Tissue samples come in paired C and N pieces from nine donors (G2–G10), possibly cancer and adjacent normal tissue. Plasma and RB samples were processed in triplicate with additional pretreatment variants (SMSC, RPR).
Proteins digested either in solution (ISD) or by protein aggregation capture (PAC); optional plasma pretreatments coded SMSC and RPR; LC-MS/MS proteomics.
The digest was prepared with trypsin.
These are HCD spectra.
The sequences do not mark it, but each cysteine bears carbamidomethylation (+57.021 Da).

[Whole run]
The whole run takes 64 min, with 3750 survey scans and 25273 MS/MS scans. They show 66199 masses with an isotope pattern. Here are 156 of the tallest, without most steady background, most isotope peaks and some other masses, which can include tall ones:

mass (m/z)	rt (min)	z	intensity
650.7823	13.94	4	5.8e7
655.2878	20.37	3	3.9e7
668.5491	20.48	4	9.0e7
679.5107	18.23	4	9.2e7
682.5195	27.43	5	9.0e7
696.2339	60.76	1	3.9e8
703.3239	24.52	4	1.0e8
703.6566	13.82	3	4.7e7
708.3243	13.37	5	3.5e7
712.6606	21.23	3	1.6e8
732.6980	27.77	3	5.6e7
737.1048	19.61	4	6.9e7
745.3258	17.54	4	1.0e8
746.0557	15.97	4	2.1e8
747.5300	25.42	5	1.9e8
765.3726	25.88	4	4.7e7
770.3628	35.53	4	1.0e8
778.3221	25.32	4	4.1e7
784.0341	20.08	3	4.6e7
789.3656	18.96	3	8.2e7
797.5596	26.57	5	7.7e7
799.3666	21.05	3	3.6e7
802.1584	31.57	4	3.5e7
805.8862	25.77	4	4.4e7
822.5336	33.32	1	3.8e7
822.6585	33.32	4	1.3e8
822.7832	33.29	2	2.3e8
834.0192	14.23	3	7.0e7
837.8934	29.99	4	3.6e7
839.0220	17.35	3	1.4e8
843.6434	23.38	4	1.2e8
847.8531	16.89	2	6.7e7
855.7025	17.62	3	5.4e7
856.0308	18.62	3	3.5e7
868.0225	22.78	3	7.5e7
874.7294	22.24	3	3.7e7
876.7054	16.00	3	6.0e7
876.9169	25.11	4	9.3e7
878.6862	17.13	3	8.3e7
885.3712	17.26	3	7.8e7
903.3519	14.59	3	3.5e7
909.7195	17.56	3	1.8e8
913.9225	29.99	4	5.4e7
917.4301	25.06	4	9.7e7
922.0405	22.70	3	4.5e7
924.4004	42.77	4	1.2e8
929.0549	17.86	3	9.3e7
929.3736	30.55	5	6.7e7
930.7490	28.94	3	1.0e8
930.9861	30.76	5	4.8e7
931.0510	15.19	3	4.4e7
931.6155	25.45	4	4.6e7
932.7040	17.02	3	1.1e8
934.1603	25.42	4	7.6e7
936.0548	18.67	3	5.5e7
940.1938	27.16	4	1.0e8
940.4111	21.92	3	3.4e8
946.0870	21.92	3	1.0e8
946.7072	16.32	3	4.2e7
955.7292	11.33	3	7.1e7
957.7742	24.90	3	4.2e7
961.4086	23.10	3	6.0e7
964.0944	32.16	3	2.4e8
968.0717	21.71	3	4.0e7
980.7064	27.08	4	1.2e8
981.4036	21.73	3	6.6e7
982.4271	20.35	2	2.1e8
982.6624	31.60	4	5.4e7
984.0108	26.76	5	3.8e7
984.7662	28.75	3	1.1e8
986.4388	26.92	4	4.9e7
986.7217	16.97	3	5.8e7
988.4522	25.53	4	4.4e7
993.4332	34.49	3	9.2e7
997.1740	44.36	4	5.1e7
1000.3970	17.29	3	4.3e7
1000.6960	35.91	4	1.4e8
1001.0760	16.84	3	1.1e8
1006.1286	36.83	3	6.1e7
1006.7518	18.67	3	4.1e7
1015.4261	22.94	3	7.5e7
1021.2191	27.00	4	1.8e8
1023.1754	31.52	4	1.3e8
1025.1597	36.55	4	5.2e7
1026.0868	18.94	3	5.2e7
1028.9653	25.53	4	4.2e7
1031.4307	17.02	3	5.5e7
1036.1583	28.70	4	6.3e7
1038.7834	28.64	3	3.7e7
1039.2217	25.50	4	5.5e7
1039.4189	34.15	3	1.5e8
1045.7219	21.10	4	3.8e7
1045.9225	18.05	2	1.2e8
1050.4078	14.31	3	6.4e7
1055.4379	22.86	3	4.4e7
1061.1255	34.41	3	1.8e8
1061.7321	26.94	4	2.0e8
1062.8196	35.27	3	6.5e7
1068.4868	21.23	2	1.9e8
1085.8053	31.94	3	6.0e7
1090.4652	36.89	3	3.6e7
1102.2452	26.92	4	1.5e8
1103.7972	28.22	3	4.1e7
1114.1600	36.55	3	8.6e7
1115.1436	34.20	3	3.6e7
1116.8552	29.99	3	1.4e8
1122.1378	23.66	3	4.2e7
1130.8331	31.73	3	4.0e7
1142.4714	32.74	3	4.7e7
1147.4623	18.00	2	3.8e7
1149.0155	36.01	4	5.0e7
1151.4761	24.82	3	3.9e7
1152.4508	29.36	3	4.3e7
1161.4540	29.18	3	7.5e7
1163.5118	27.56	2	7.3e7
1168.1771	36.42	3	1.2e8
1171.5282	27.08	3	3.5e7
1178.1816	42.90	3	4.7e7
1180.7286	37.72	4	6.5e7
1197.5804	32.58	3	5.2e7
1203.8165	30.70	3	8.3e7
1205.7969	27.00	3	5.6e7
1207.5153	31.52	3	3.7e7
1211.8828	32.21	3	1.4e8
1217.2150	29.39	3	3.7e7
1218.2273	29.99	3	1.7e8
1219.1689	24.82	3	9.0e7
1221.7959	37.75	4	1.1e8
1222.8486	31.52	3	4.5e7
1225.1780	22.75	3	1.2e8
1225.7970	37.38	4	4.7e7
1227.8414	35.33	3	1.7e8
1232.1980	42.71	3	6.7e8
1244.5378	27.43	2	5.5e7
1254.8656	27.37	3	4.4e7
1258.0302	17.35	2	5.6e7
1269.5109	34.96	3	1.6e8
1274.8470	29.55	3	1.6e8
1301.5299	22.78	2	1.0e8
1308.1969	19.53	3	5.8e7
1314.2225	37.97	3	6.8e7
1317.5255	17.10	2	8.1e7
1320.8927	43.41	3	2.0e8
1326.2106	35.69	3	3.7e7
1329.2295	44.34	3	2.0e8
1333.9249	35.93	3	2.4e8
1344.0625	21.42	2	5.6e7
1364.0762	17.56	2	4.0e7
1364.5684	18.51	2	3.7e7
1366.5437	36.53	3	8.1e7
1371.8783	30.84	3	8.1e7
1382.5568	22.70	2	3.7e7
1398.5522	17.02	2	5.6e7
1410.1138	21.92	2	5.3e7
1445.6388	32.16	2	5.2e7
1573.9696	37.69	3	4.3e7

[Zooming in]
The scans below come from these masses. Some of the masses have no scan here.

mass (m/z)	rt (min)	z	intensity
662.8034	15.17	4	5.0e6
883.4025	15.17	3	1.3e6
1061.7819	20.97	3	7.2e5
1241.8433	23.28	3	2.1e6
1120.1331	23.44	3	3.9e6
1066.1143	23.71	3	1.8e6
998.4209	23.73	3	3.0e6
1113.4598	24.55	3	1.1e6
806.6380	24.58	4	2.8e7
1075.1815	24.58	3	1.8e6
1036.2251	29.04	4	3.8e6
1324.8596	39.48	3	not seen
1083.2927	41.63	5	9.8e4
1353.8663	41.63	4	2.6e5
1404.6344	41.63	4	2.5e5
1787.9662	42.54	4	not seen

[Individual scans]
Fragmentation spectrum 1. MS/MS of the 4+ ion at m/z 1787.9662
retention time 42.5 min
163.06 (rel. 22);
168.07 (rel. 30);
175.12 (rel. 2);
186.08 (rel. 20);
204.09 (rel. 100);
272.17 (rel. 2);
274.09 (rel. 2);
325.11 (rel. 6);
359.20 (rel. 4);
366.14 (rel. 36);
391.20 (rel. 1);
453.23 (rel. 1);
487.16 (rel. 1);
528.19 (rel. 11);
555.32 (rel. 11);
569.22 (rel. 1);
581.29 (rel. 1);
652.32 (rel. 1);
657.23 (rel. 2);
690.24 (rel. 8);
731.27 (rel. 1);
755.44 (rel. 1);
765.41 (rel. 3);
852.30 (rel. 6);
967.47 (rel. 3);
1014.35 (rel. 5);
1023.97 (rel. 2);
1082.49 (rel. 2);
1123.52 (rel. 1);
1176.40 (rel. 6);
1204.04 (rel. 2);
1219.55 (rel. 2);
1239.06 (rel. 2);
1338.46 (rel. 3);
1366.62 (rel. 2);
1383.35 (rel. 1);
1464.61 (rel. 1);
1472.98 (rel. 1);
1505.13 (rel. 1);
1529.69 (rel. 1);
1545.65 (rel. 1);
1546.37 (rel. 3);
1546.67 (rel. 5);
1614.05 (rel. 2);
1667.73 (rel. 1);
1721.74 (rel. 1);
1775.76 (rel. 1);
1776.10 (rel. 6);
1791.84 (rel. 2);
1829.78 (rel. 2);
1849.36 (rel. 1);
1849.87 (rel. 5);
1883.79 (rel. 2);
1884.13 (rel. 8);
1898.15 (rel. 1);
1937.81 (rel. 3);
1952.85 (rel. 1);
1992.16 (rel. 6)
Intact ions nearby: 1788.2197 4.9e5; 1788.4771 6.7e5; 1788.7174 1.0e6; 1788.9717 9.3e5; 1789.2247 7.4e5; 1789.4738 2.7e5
Top hit: unknown

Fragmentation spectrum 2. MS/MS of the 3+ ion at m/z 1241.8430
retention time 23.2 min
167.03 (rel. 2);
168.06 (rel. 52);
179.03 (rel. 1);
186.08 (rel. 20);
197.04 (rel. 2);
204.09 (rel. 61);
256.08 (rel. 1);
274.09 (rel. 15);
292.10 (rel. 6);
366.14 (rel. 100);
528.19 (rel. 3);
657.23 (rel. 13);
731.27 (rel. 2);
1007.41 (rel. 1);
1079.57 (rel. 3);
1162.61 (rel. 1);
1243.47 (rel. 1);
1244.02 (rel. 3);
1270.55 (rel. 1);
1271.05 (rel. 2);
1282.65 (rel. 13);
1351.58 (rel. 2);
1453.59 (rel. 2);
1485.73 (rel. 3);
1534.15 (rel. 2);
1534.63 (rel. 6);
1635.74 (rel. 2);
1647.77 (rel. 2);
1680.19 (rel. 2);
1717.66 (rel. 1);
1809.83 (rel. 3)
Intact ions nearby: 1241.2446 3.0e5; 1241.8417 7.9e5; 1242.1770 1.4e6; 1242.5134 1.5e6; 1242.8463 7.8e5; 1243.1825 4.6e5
Top hit: unidentified

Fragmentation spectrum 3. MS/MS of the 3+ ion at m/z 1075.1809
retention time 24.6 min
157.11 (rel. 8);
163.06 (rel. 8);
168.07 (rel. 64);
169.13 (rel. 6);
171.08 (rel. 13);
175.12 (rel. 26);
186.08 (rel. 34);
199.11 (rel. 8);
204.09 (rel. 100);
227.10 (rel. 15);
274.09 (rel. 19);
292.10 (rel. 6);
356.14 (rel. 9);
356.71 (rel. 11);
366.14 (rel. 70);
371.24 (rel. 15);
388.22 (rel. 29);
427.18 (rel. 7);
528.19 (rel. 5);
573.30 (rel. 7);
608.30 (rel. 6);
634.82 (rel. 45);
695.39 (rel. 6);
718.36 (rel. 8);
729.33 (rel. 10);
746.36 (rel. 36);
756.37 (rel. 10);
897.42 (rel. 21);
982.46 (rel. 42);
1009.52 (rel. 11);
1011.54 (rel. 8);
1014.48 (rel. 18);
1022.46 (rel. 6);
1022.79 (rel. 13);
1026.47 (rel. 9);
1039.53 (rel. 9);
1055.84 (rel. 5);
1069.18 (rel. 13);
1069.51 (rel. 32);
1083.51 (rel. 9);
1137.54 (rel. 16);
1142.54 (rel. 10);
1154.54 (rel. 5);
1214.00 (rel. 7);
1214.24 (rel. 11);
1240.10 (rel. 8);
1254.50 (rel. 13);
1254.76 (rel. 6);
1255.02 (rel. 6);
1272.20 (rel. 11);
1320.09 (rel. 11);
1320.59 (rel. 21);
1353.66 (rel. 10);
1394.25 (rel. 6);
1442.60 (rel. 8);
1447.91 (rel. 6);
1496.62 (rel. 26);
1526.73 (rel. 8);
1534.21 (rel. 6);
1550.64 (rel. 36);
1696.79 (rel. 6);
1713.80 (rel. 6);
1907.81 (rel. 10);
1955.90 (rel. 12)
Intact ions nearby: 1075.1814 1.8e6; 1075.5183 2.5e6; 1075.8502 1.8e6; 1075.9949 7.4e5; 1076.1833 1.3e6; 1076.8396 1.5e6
Top hit: RPQYSNPPVQGEVMEGADNQGAGEQGRPVR
ID confidence: fairly high, 90%
Fragment matches: y1-H2O 157.11, y1 175.12, y6^2 356.71, y3 371.24, internal PPVQGE 608.30, y12^2 634.82, y6-NH3 695.39, a6 718.36, b6-NH3 729.33, b6 746.36, y15^2 756.37, y10-NH3 1009.52, a9 1011.54, b9 1039.53, precursor-H2O^3 1069.18, precursor-NH3^3 1069.51, y22^2 1142.54, b25^2 1320.59, b12 1353.66, y29^2 1534.21, b18 1955.90

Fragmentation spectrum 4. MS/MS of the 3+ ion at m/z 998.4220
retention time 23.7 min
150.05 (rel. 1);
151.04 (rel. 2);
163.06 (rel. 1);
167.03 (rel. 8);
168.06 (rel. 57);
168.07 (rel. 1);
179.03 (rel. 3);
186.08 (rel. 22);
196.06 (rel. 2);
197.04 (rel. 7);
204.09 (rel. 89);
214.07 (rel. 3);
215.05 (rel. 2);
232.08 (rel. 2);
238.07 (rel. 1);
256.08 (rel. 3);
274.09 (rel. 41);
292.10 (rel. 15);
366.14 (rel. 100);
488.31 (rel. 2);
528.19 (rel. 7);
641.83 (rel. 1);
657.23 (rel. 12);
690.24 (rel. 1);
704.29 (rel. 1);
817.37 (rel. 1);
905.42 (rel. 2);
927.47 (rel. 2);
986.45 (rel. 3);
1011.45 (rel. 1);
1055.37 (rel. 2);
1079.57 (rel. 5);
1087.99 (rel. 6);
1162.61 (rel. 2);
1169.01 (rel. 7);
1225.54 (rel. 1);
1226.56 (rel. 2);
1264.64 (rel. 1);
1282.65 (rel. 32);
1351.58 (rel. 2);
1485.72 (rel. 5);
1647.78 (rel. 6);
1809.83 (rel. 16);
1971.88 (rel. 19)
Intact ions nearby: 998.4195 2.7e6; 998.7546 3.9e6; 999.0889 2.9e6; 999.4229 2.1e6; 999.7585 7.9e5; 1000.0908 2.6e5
Top hit: no reliable match

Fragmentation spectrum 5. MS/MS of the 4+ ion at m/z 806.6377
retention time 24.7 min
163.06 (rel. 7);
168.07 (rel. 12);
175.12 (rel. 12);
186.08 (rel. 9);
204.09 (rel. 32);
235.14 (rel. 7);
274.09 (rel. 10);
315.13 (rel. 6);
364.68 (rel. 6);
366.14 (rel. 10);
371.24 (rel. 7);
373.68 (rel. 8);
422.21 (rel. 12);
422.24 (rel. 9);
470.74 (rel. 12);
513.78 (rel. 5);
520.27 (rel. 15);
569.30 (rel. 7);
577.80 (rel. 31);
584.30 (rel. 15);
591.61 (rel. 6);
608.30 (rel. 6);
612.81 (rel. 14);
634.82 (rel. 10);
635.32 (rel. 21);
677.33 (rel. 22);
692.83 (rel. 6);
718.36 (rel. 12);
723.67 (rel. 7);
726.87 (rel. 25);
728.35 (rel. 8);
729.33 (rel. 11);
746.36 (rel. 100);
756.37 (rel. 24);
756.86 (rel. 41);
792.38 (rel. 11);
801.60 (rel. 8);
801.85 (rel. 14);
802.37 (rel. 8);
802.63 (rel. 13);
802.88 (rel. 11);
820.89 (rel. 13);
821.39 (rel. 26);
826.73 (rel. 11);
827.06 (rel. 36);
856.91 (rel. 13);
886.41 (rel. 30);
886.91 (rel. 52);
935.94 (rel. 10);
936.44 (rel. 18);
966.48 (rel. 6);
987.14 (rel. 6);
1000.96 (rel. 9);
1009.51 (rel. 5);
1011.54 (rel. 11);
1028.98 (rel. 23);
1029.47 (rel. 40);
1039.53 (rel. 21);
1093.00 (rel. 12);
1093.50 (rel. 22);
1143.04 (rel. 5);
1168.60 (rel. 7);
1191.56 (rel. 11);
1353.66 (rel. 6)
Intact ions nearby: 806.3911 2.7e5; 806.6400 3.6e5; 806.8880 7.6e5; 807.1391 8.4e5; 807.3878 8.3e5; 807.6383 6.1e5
Same neutral mass as scan 3, at another charge and at about the same time. Shared peaks include scan 3's b6, b9, b12, y1, y3, y12^2 and y15^2.
Top hit: RPQYSNPPVQGEVMEGADNQGAGEQGRPVR
ID confidence: high, 98%
Fragment matches: y1 175.12, internal QGE 315.13, b6-H2O^2 364.68, y3 371.24, b6^2 373.68, b7^2 422.21, internal PPVQ 422.24, b8^2 470.74, y10^2 513.78, b9^2 520.27, y11-NH3^2 569.30, y11^2 577.80, b10^2 584.30, internal PPVQGE 608.30, b11^2 612.81, y12^2 634.82, b12^2 677.33, a6 718.36, b13^2 726.87, b6-H2O 728.35, b6-NH3 729.33, b6 746.36, y15^2 756.37, y15^2 13C 756.86, b14^2 792.38, precursor-NH3^4 802.37, precursor-NH3^4 13C 802.63, precursor-NH3^4 13C2 802.88, y16^2 820.89, y16^2 13C 821.39, y24^3 826.73, b15^2 856.91, y17^2 886.41, y17^2 13C 886.91, y18^2 935.94, y18^2 13C 936.44, y10-NH3 1009.51, a9 1011.54, y20^2 1028.98, y20^2 13C 1029.47, b9 1039.53, y21^2 1093.00, y21^2 13C 1093.50, b12 1353.66

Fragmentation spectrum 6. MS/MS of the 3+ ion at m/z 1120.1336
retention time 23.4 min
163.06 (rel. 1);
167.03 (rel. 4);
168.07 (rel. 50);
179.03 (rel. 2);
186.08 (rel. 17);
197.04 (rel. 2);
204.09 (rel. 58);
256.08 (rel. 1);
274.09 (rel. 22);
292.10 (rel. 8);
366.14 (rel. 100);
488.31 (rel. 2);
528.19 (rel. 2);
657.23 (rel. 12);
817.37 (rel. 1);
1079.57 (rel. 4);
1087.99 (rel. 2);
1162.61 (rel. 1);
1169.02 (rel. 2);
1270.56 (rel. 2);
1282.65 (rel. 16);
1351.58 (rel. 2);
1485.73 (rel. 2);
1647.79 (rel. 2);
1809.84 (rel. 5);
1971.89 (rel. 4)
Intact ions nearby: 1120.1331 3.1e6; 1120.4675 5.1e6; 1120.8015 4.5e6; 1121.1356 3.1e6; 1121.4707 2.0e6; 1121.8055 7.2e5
Top hit: none found

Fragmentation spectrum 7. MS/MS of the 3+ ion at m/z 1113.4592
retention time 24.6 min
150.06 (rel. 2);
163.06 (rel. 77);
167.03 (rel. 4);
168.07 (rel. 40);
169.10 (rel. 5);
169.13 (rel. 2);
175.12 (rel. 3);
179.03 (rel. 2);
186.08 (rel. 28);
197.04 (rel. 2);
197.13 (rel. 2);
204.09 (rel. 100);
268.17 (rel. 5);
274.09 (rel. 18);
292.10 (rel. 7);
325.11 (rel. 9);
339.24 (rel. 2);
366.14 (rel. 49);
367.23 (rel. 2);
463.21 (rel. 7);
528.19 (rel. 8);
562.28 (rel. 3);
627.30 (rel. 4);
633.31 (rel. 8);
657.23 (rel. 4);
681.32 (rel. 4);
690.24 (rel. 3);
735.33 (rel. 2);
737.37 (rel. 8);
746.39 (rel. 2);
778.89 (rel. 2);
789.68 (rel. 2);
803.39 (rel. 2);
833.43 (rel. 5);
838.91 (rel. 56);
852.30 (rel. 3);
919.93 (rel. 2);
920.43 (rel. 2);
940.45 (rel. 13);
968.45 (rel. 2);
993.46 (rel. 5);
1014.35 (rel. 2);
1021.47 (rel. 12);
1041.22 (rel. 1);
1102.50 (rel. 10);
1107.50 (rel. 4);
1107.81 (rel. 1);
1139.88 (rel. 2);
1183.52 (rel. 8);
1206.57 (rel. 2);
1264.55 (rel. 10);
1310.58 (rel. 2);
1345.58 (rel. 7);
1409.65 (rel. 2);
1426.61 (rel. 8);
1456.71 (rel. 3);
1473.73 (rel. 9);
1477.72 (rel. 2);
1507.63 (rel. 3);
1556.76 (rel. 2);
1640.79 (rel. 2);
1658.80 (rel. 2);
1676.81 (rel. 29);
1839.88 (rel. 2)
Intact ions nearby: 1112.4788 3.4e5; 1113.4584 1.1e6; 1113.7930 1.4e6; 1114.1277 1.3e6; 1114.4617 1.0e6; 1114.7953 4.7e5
Top hit: APVVNCSIAVCQR carrying about 1865 Da of N-glycan of unsettled composition
ID confidence: fairly high, 90%
Fragment matches: oxonium HexNAc-2H2O 168.07, b2 169.10, internal PV-CO 169.13, y1 175.12, oxonium HexNAc-H2O 186.08, internal PV 197.13, oxonium HexNAc 204.09, b3 268.17, a4 339.24, oxonium HexHexNAc 366.14, b4 367.23, y3 463.21, oxonium Hex2HexNAc 528.19, y4 562.28, Y2^3 627.30, y5 633.31, Y3^3 681.32, Y4^3 735.33, Y0^2 737.37, y6 746.39, y7 833.43, Y1^2 838.91, Y2^2 940.45, y8 993.46, Y3^2 1021.47, Y4^2 1102.50, y9 1107.50, Y5^2 1183.52, y10 1206.57, Y0 1473.73, Y1 1676.81

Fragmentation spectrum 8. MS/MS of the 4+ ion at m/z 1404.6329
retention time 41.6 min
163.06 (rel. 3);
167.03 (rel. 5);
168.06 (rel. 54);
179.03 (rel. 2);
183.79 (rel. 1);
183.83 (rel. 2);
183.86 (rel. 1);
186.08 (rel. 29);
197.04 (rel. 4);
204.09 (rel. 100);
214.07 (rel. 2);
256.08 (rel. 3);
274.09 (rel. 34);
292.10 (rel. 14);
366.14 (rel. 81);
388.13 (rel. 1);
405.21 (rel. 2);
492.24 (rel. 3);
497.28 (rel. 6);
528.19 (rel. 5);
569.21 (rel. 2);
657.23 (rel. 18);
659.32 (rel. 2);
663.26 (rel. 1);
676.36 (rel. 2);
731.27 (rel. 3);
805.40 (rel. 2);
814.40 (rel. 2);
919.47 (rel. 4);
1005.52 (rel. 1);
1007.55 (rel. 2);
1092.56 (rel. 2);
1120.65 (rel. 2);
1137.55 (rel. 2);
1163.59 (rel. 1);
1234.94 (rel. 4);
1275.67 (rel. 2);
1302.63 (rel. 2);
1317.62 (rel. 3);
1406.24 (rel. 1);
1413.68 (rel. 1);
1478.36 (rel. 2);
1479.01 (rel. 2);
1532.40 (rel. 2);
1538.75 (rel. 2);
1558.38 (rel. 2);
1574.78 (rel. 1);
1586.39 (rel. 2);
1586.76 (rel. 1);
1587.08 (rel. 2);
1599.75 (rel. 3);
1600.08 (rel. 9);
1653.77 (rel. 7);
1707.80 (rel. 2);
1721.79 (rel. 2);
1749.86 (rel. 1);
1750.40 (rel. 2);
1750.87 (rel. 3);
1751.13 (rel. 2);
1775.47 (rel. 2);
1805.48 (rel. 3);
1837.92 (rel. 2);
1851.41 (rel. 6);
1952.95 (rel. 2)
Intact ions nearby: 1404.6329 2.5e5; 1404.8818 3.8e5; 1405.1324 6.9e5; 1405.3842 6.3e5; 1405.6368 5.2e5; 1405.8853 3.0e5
Top hit: LLLSQLDSHPSHSAVVN(HexNAc5Hex5NeuAc1)WTSYASSIEALSSGNK
ID confidence: fairly high, 90%
Fragment matches: oxonium HexNAc-2H2O 168.06, oxonium HexNAc-H2O 186.08, oxonium HexNAc 204.09, oxonium NeuAc-H2O 274.09, oxonium NeuAc 292.10, oxonium HexHexNAc 366.14, y4 405.21, y5 492.24, oxonium Hex2HexNAc 528.19, oxonium HexHexNAcNeuAc 657.23, y7 676.36, y8 805.40, y10 1005.52, b9 1007.55, y11 1092.56, y12 1163.59, y14 1413.68, b29-H2O^2 1538.75, Y0^2 1749.86, Y1^2 1851.41, Y2^2 1952.95

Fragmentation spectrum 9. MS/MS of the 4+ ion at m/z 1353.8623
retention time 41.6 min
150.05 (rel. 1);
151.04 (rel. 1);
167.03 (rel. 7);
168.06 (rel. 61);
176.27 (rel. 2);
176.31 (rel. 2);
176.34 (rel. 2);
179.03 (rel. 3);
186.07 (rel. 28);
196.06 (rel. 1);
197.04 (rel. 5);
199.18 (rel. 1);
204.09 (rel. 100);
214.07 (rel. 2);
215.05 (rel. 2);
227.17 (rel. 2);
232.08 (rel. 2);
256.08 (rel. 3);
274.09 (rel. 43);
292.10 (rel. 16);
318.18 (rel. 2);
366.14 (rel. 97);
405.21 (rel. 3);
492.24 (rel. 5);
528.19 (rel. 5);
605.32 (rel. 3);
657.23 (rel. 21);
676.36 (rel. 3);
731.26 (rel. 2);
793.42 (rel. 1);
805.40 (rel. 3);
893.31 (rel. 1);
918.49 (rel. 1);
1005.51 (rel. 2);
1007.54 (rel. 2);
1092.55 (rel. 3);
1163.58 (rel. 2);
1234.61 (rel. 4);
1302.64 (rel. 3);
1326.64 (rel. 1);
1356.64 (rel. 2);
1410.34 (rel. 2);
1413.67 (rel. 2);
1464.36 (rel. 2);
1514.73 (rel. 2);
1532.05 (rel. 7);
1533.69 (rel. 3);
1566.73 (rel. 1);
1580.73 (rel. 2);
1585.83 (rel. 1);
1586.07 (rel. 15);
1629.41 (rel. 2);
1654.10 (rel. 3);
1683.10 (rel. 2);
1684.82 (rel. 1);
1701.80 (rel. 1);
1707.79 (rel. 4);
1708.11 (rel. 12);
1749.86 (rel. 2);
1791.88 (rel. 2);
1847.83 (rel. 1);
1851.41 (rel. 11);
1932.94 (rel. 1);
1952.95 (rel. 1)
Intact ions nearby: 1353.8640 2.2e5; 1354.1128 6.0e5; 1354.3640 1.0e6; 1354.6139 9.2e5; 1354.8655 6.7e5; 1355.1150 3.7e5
Top hit: LLLSQLDSHPSHSAVVN(HexNAc4Hex5NeuAc1)WTSYASSIEALSSGNK
ID confidence: fairly high, 90%
Fragment matches: oxonium HexNAc-2H2O 168.06, oxonium HexNAc-H2O 186.07, a2 199.18, oxonium HexNAc 204.09, b2 227.17, oxonium NeuAc-H2O 274.09, oxonium NeuAc 292.10, y3 318.18, oxonium HexHexNAc 366.14, y4 405.21, y5 492.24, oxonium Hex2HexNAc 528.19, y6 605.32, oxonium HexHexNAcNeuAc 657.23, y7 676.36, b15^2 793.42, y8 805.40, y9 918.49, y10 1005.51, b9 1007.54, y11 1092.55, y12 1163.58, Y1^3 1234.61, y13 1326.64, Y4^3 1410.34, y14 1413.67, Y5^3 1464.36, y15 1514.73, b15 1585.83, y32-NH3^2 1684.82, Y0^2 1749.86, Y1^2 1851.41, Y2^2 1952.95

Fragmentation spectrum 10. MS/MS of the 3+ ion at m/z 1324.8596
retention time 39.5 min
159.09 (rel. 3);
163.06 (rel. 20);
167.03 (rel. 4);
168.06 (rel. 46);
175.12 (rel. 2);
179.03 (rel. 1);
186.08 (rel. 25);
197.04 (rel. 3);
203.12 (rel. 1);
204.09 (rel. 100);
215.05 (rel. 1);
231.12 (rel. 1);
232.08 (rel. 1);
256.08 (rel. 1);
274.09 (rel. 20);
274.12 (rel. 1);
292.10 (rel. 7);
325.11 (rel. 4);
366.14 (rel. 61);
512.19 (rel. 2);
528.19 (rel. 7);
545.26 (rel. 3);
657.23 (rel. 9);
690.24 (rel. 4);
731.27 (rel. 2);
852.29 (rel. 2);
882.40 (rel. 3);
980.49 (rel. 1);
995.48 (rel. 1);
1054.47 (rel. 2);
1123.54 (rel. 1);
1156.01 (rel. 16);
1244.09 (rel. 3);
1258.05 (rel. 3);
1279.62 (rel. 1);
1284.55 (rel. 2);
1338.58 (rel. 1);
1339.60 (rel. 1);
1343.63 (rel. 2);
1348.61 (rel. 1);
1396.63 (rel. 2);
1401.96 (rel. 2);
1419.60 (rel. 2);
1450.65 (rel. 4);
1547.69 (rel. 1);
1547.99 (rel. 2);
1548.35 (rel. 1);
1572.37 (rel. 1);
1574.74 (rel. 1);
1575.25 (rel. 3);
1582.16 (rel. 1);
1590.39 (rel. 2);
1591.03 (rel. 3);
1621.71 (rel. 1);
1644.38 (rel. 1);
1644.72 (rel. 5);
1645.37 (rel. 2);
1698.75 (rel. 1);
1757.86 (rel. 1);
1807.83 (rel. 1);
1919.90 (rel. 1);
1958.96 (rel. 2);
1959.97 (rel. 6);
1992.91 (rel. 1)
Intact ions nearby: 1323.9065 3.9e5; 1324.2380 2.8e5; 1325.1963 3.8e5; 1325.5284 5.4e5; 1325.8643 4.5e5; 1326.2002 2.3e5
Top hit: not identified

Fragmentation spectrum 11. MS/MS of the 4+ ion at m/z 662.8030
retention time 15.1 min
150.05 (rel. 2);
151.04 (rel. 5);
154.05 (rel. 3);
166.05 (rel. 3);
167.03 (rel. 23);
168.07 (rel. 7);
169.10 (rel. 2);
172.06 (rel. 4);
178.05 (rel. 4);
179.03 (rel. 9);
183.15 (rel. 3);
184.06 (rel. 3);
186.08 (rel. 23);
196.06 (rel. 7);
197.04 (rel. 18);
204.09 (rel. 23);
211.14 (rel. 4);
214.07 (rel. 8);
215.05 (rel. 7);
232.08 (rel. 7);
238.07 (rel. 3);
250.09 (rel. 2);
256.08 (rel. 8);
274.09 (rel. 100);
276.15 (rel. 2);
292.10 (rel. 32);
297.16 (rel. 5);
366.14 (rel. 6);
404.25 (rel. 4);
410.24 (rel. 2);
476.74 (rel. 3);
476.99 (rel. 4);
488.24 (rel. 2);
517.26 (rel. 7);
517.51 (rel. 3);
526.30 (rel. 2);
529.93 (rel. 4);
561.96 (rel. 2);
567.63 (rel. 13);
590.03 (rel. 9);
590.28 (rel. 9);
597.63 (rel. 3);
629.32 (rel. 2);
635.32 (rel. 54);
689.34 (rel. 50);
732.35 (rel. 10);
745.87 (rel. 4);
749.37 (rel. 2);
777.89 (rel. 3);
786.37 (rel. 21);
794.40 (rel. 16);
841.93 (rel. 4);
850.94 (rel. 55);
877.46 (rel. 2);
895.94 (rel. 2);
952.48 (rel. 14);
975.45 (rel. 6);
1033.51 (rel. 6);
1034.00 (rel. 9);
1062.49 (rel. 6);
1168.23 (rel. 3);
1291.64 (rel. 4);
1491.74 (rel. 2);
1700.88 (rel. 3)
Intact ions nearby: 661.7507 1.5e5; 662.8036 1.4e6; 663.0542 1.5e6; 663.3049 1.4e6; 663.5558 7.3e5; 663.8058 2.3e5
Top hit: IPAQTKSPEETDKEK and O-linked sugar of composition HexNAc1Hex1NeuAc2 (+947.323 Da), position not fixed by the fragments
ID confidence: fairly high, 90%
Fragment matches: oxonium HexNAc-2H2O 168.07, internal PA 169.10, a2 183.15, oxonium HexNAc-H2O 186.08, oxonium HexNAc 204.09, b2 211.14, oxonium NeuAc-H2O 274.09, y2 276.15, oxonium NeuAc 292.10, internal PAQ 297.16, oxonium HexHexNAc 366.14, y3 404.25, b4 410.24, Y1^4 476.74, Y1^4 13C 476.99, y8^2 488.24, internal PAQTK 526.30, y14^3 529.93, Y0^3 567.63, Y1^3 635.32, y13^2 745.87, y6 749.37, b14^2 777.89, y14^2 794.40, Y0^2 850.94, Y1^2 952.48, y8 975.45, y9 1062.49, y11 1291.64, Y0 1700.88

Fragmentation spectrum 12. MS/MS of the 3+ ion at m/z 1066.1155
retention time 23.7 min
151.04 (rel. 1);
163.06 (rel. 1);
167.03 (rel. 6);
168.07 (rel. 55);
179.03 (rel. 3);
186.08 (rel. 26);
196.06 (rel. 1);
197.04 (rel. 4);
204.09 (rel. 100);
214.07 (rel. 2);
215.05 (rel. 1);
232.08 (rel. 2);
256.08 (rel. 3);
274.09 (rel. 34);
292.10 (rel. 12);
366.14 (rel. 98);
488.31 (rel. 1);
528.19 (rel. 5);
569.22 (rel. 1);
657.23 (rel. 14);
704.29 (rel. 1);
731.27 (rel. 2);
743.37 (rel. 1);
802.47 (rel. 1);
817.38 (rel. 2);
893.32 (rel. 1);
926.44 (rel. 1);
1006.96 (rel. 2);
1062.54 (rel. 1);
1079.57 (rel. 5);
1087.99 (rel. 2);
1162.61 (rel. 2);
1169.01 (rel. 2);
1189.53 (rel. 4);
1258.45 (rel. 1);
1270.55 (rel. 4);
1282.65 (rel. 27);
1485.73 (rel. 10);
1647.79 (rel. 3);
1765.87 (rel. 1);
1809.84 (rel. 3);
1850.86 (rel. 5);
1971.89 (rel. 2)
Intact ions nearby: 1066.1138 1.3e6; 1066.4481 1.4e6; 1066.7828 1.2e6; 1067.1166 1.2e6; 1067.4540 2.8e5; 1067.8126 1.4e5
Top hit: YN(HexNAc5Hex5NeuAc1)NTVEIVK
ID confidence: fairly high, 90%
Fragment matches: oxonium HexNAc-2H2O 168.07, oxonium HexNAc-H2O 186.08, oxonium HexNAc 204.09, oxonium NeuAc-H2O 274.09, oxonium NeuAc 292.10, oxonium HexHexNAc 366.14, y4 488.31, oxonium Hex2HexNAc 528.19, oxonium HexHexNAcNeuAc 657.23, b6-NH3 704.29, Y2^2 743.37, y7 802.47, b7-NH3 817.38, Y0 1079.57, Y1 1282.65, Y2 1485.73, Y3 1647.79, Y4 1809.84, Y5 1971.89

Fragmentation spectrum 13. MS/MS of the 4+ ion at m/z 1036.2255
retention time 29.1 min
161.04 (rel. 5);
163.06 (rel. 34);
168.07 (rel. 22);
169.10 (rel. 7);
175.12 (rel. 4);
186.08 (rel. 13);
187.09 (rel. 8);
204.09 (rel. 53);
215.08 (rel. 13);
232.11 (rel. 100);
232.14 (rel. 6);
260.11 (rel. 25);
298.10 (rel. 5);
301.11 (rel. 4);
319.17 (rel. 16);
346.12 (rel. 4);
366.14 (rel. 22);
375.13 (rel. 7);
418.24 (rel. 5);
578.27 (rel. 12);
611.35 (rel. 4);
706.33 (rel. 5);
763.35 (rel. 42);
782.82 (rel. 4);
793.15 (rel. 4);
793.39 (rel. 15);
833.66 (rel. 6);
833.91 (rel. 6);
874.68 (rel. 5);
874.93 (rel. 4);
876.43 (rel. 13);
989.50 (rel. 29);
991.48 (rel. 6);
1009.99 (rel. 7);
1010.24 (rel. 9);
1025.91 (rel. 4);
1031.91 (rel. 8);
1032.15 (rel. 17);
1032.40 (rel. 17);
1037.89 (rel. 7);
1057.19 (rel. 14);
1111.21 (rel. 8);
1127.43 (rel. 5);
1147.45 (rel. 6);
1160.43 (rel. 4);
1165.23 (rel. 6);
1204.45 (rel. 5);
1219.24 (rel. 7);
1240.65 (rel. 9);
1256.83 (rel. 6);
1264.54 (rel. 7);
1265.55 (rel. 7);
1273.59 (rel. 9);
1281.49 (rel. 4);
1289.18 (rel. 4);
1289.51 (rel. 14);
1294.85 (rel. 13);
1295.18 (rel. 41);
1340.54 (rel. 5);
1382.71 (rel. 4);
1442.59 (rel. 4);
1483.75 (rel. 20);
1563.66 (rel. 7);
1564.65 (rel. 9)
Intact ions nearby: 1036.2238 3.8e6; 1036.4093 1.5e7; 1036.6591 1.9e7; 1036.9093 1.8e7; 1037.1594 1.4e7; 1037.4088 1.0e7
Top hit: not identified

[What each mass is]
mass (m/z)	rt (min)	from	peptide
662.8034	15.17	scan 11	IPAQTKSPEETDKEK with O-linked sugar of composition HexNAc1Hex1NeuAc2 (+947.323 Da) (unlocalised)
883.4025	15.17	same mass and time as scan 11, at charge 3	IPAQTKSPEETDKEK + O-linked sugar of composition HexNAc1Hex1NeuAc2 (+947.323 Da) (site open)
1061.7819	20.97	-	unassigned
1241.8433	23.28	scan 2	unassigned
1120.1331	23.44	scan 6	unassigned
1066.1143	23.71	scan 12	YN(HexNAc5Hex5NeuAc1)NTVEIVK
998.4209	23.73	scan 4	unassigned
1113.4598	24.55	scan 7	APVVNCSIAVCQR plus an N-glycan near 1865 Da; its composition is open
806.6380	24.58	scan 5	RPQYSNPPVQGEVMEGADNQGAGEQGRPVR
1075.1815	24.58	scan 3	RPQYSNPPVQGEVMEGADNQGAGEQGRPVR
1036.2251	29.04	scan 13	unassigned
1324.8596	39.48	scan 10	unassigned
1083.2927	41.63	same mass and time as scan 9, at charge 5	LLLSQLDSHPSHSAVVN(HexNAc4Hex5NeuAc1)WTSYASSIEALSSGNK
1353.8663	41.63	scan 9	LLLSQLDSHPSHSAVVN(HexNAc4Hex5NeuAc1)WTSYASSIEALSSGNK
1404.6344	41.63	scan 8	LLLSQLDSHPSHSAVVN(HexNAc5Hex5NeuAc1)WTSYASSIEALSSGNK
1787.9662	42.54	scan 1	unassigned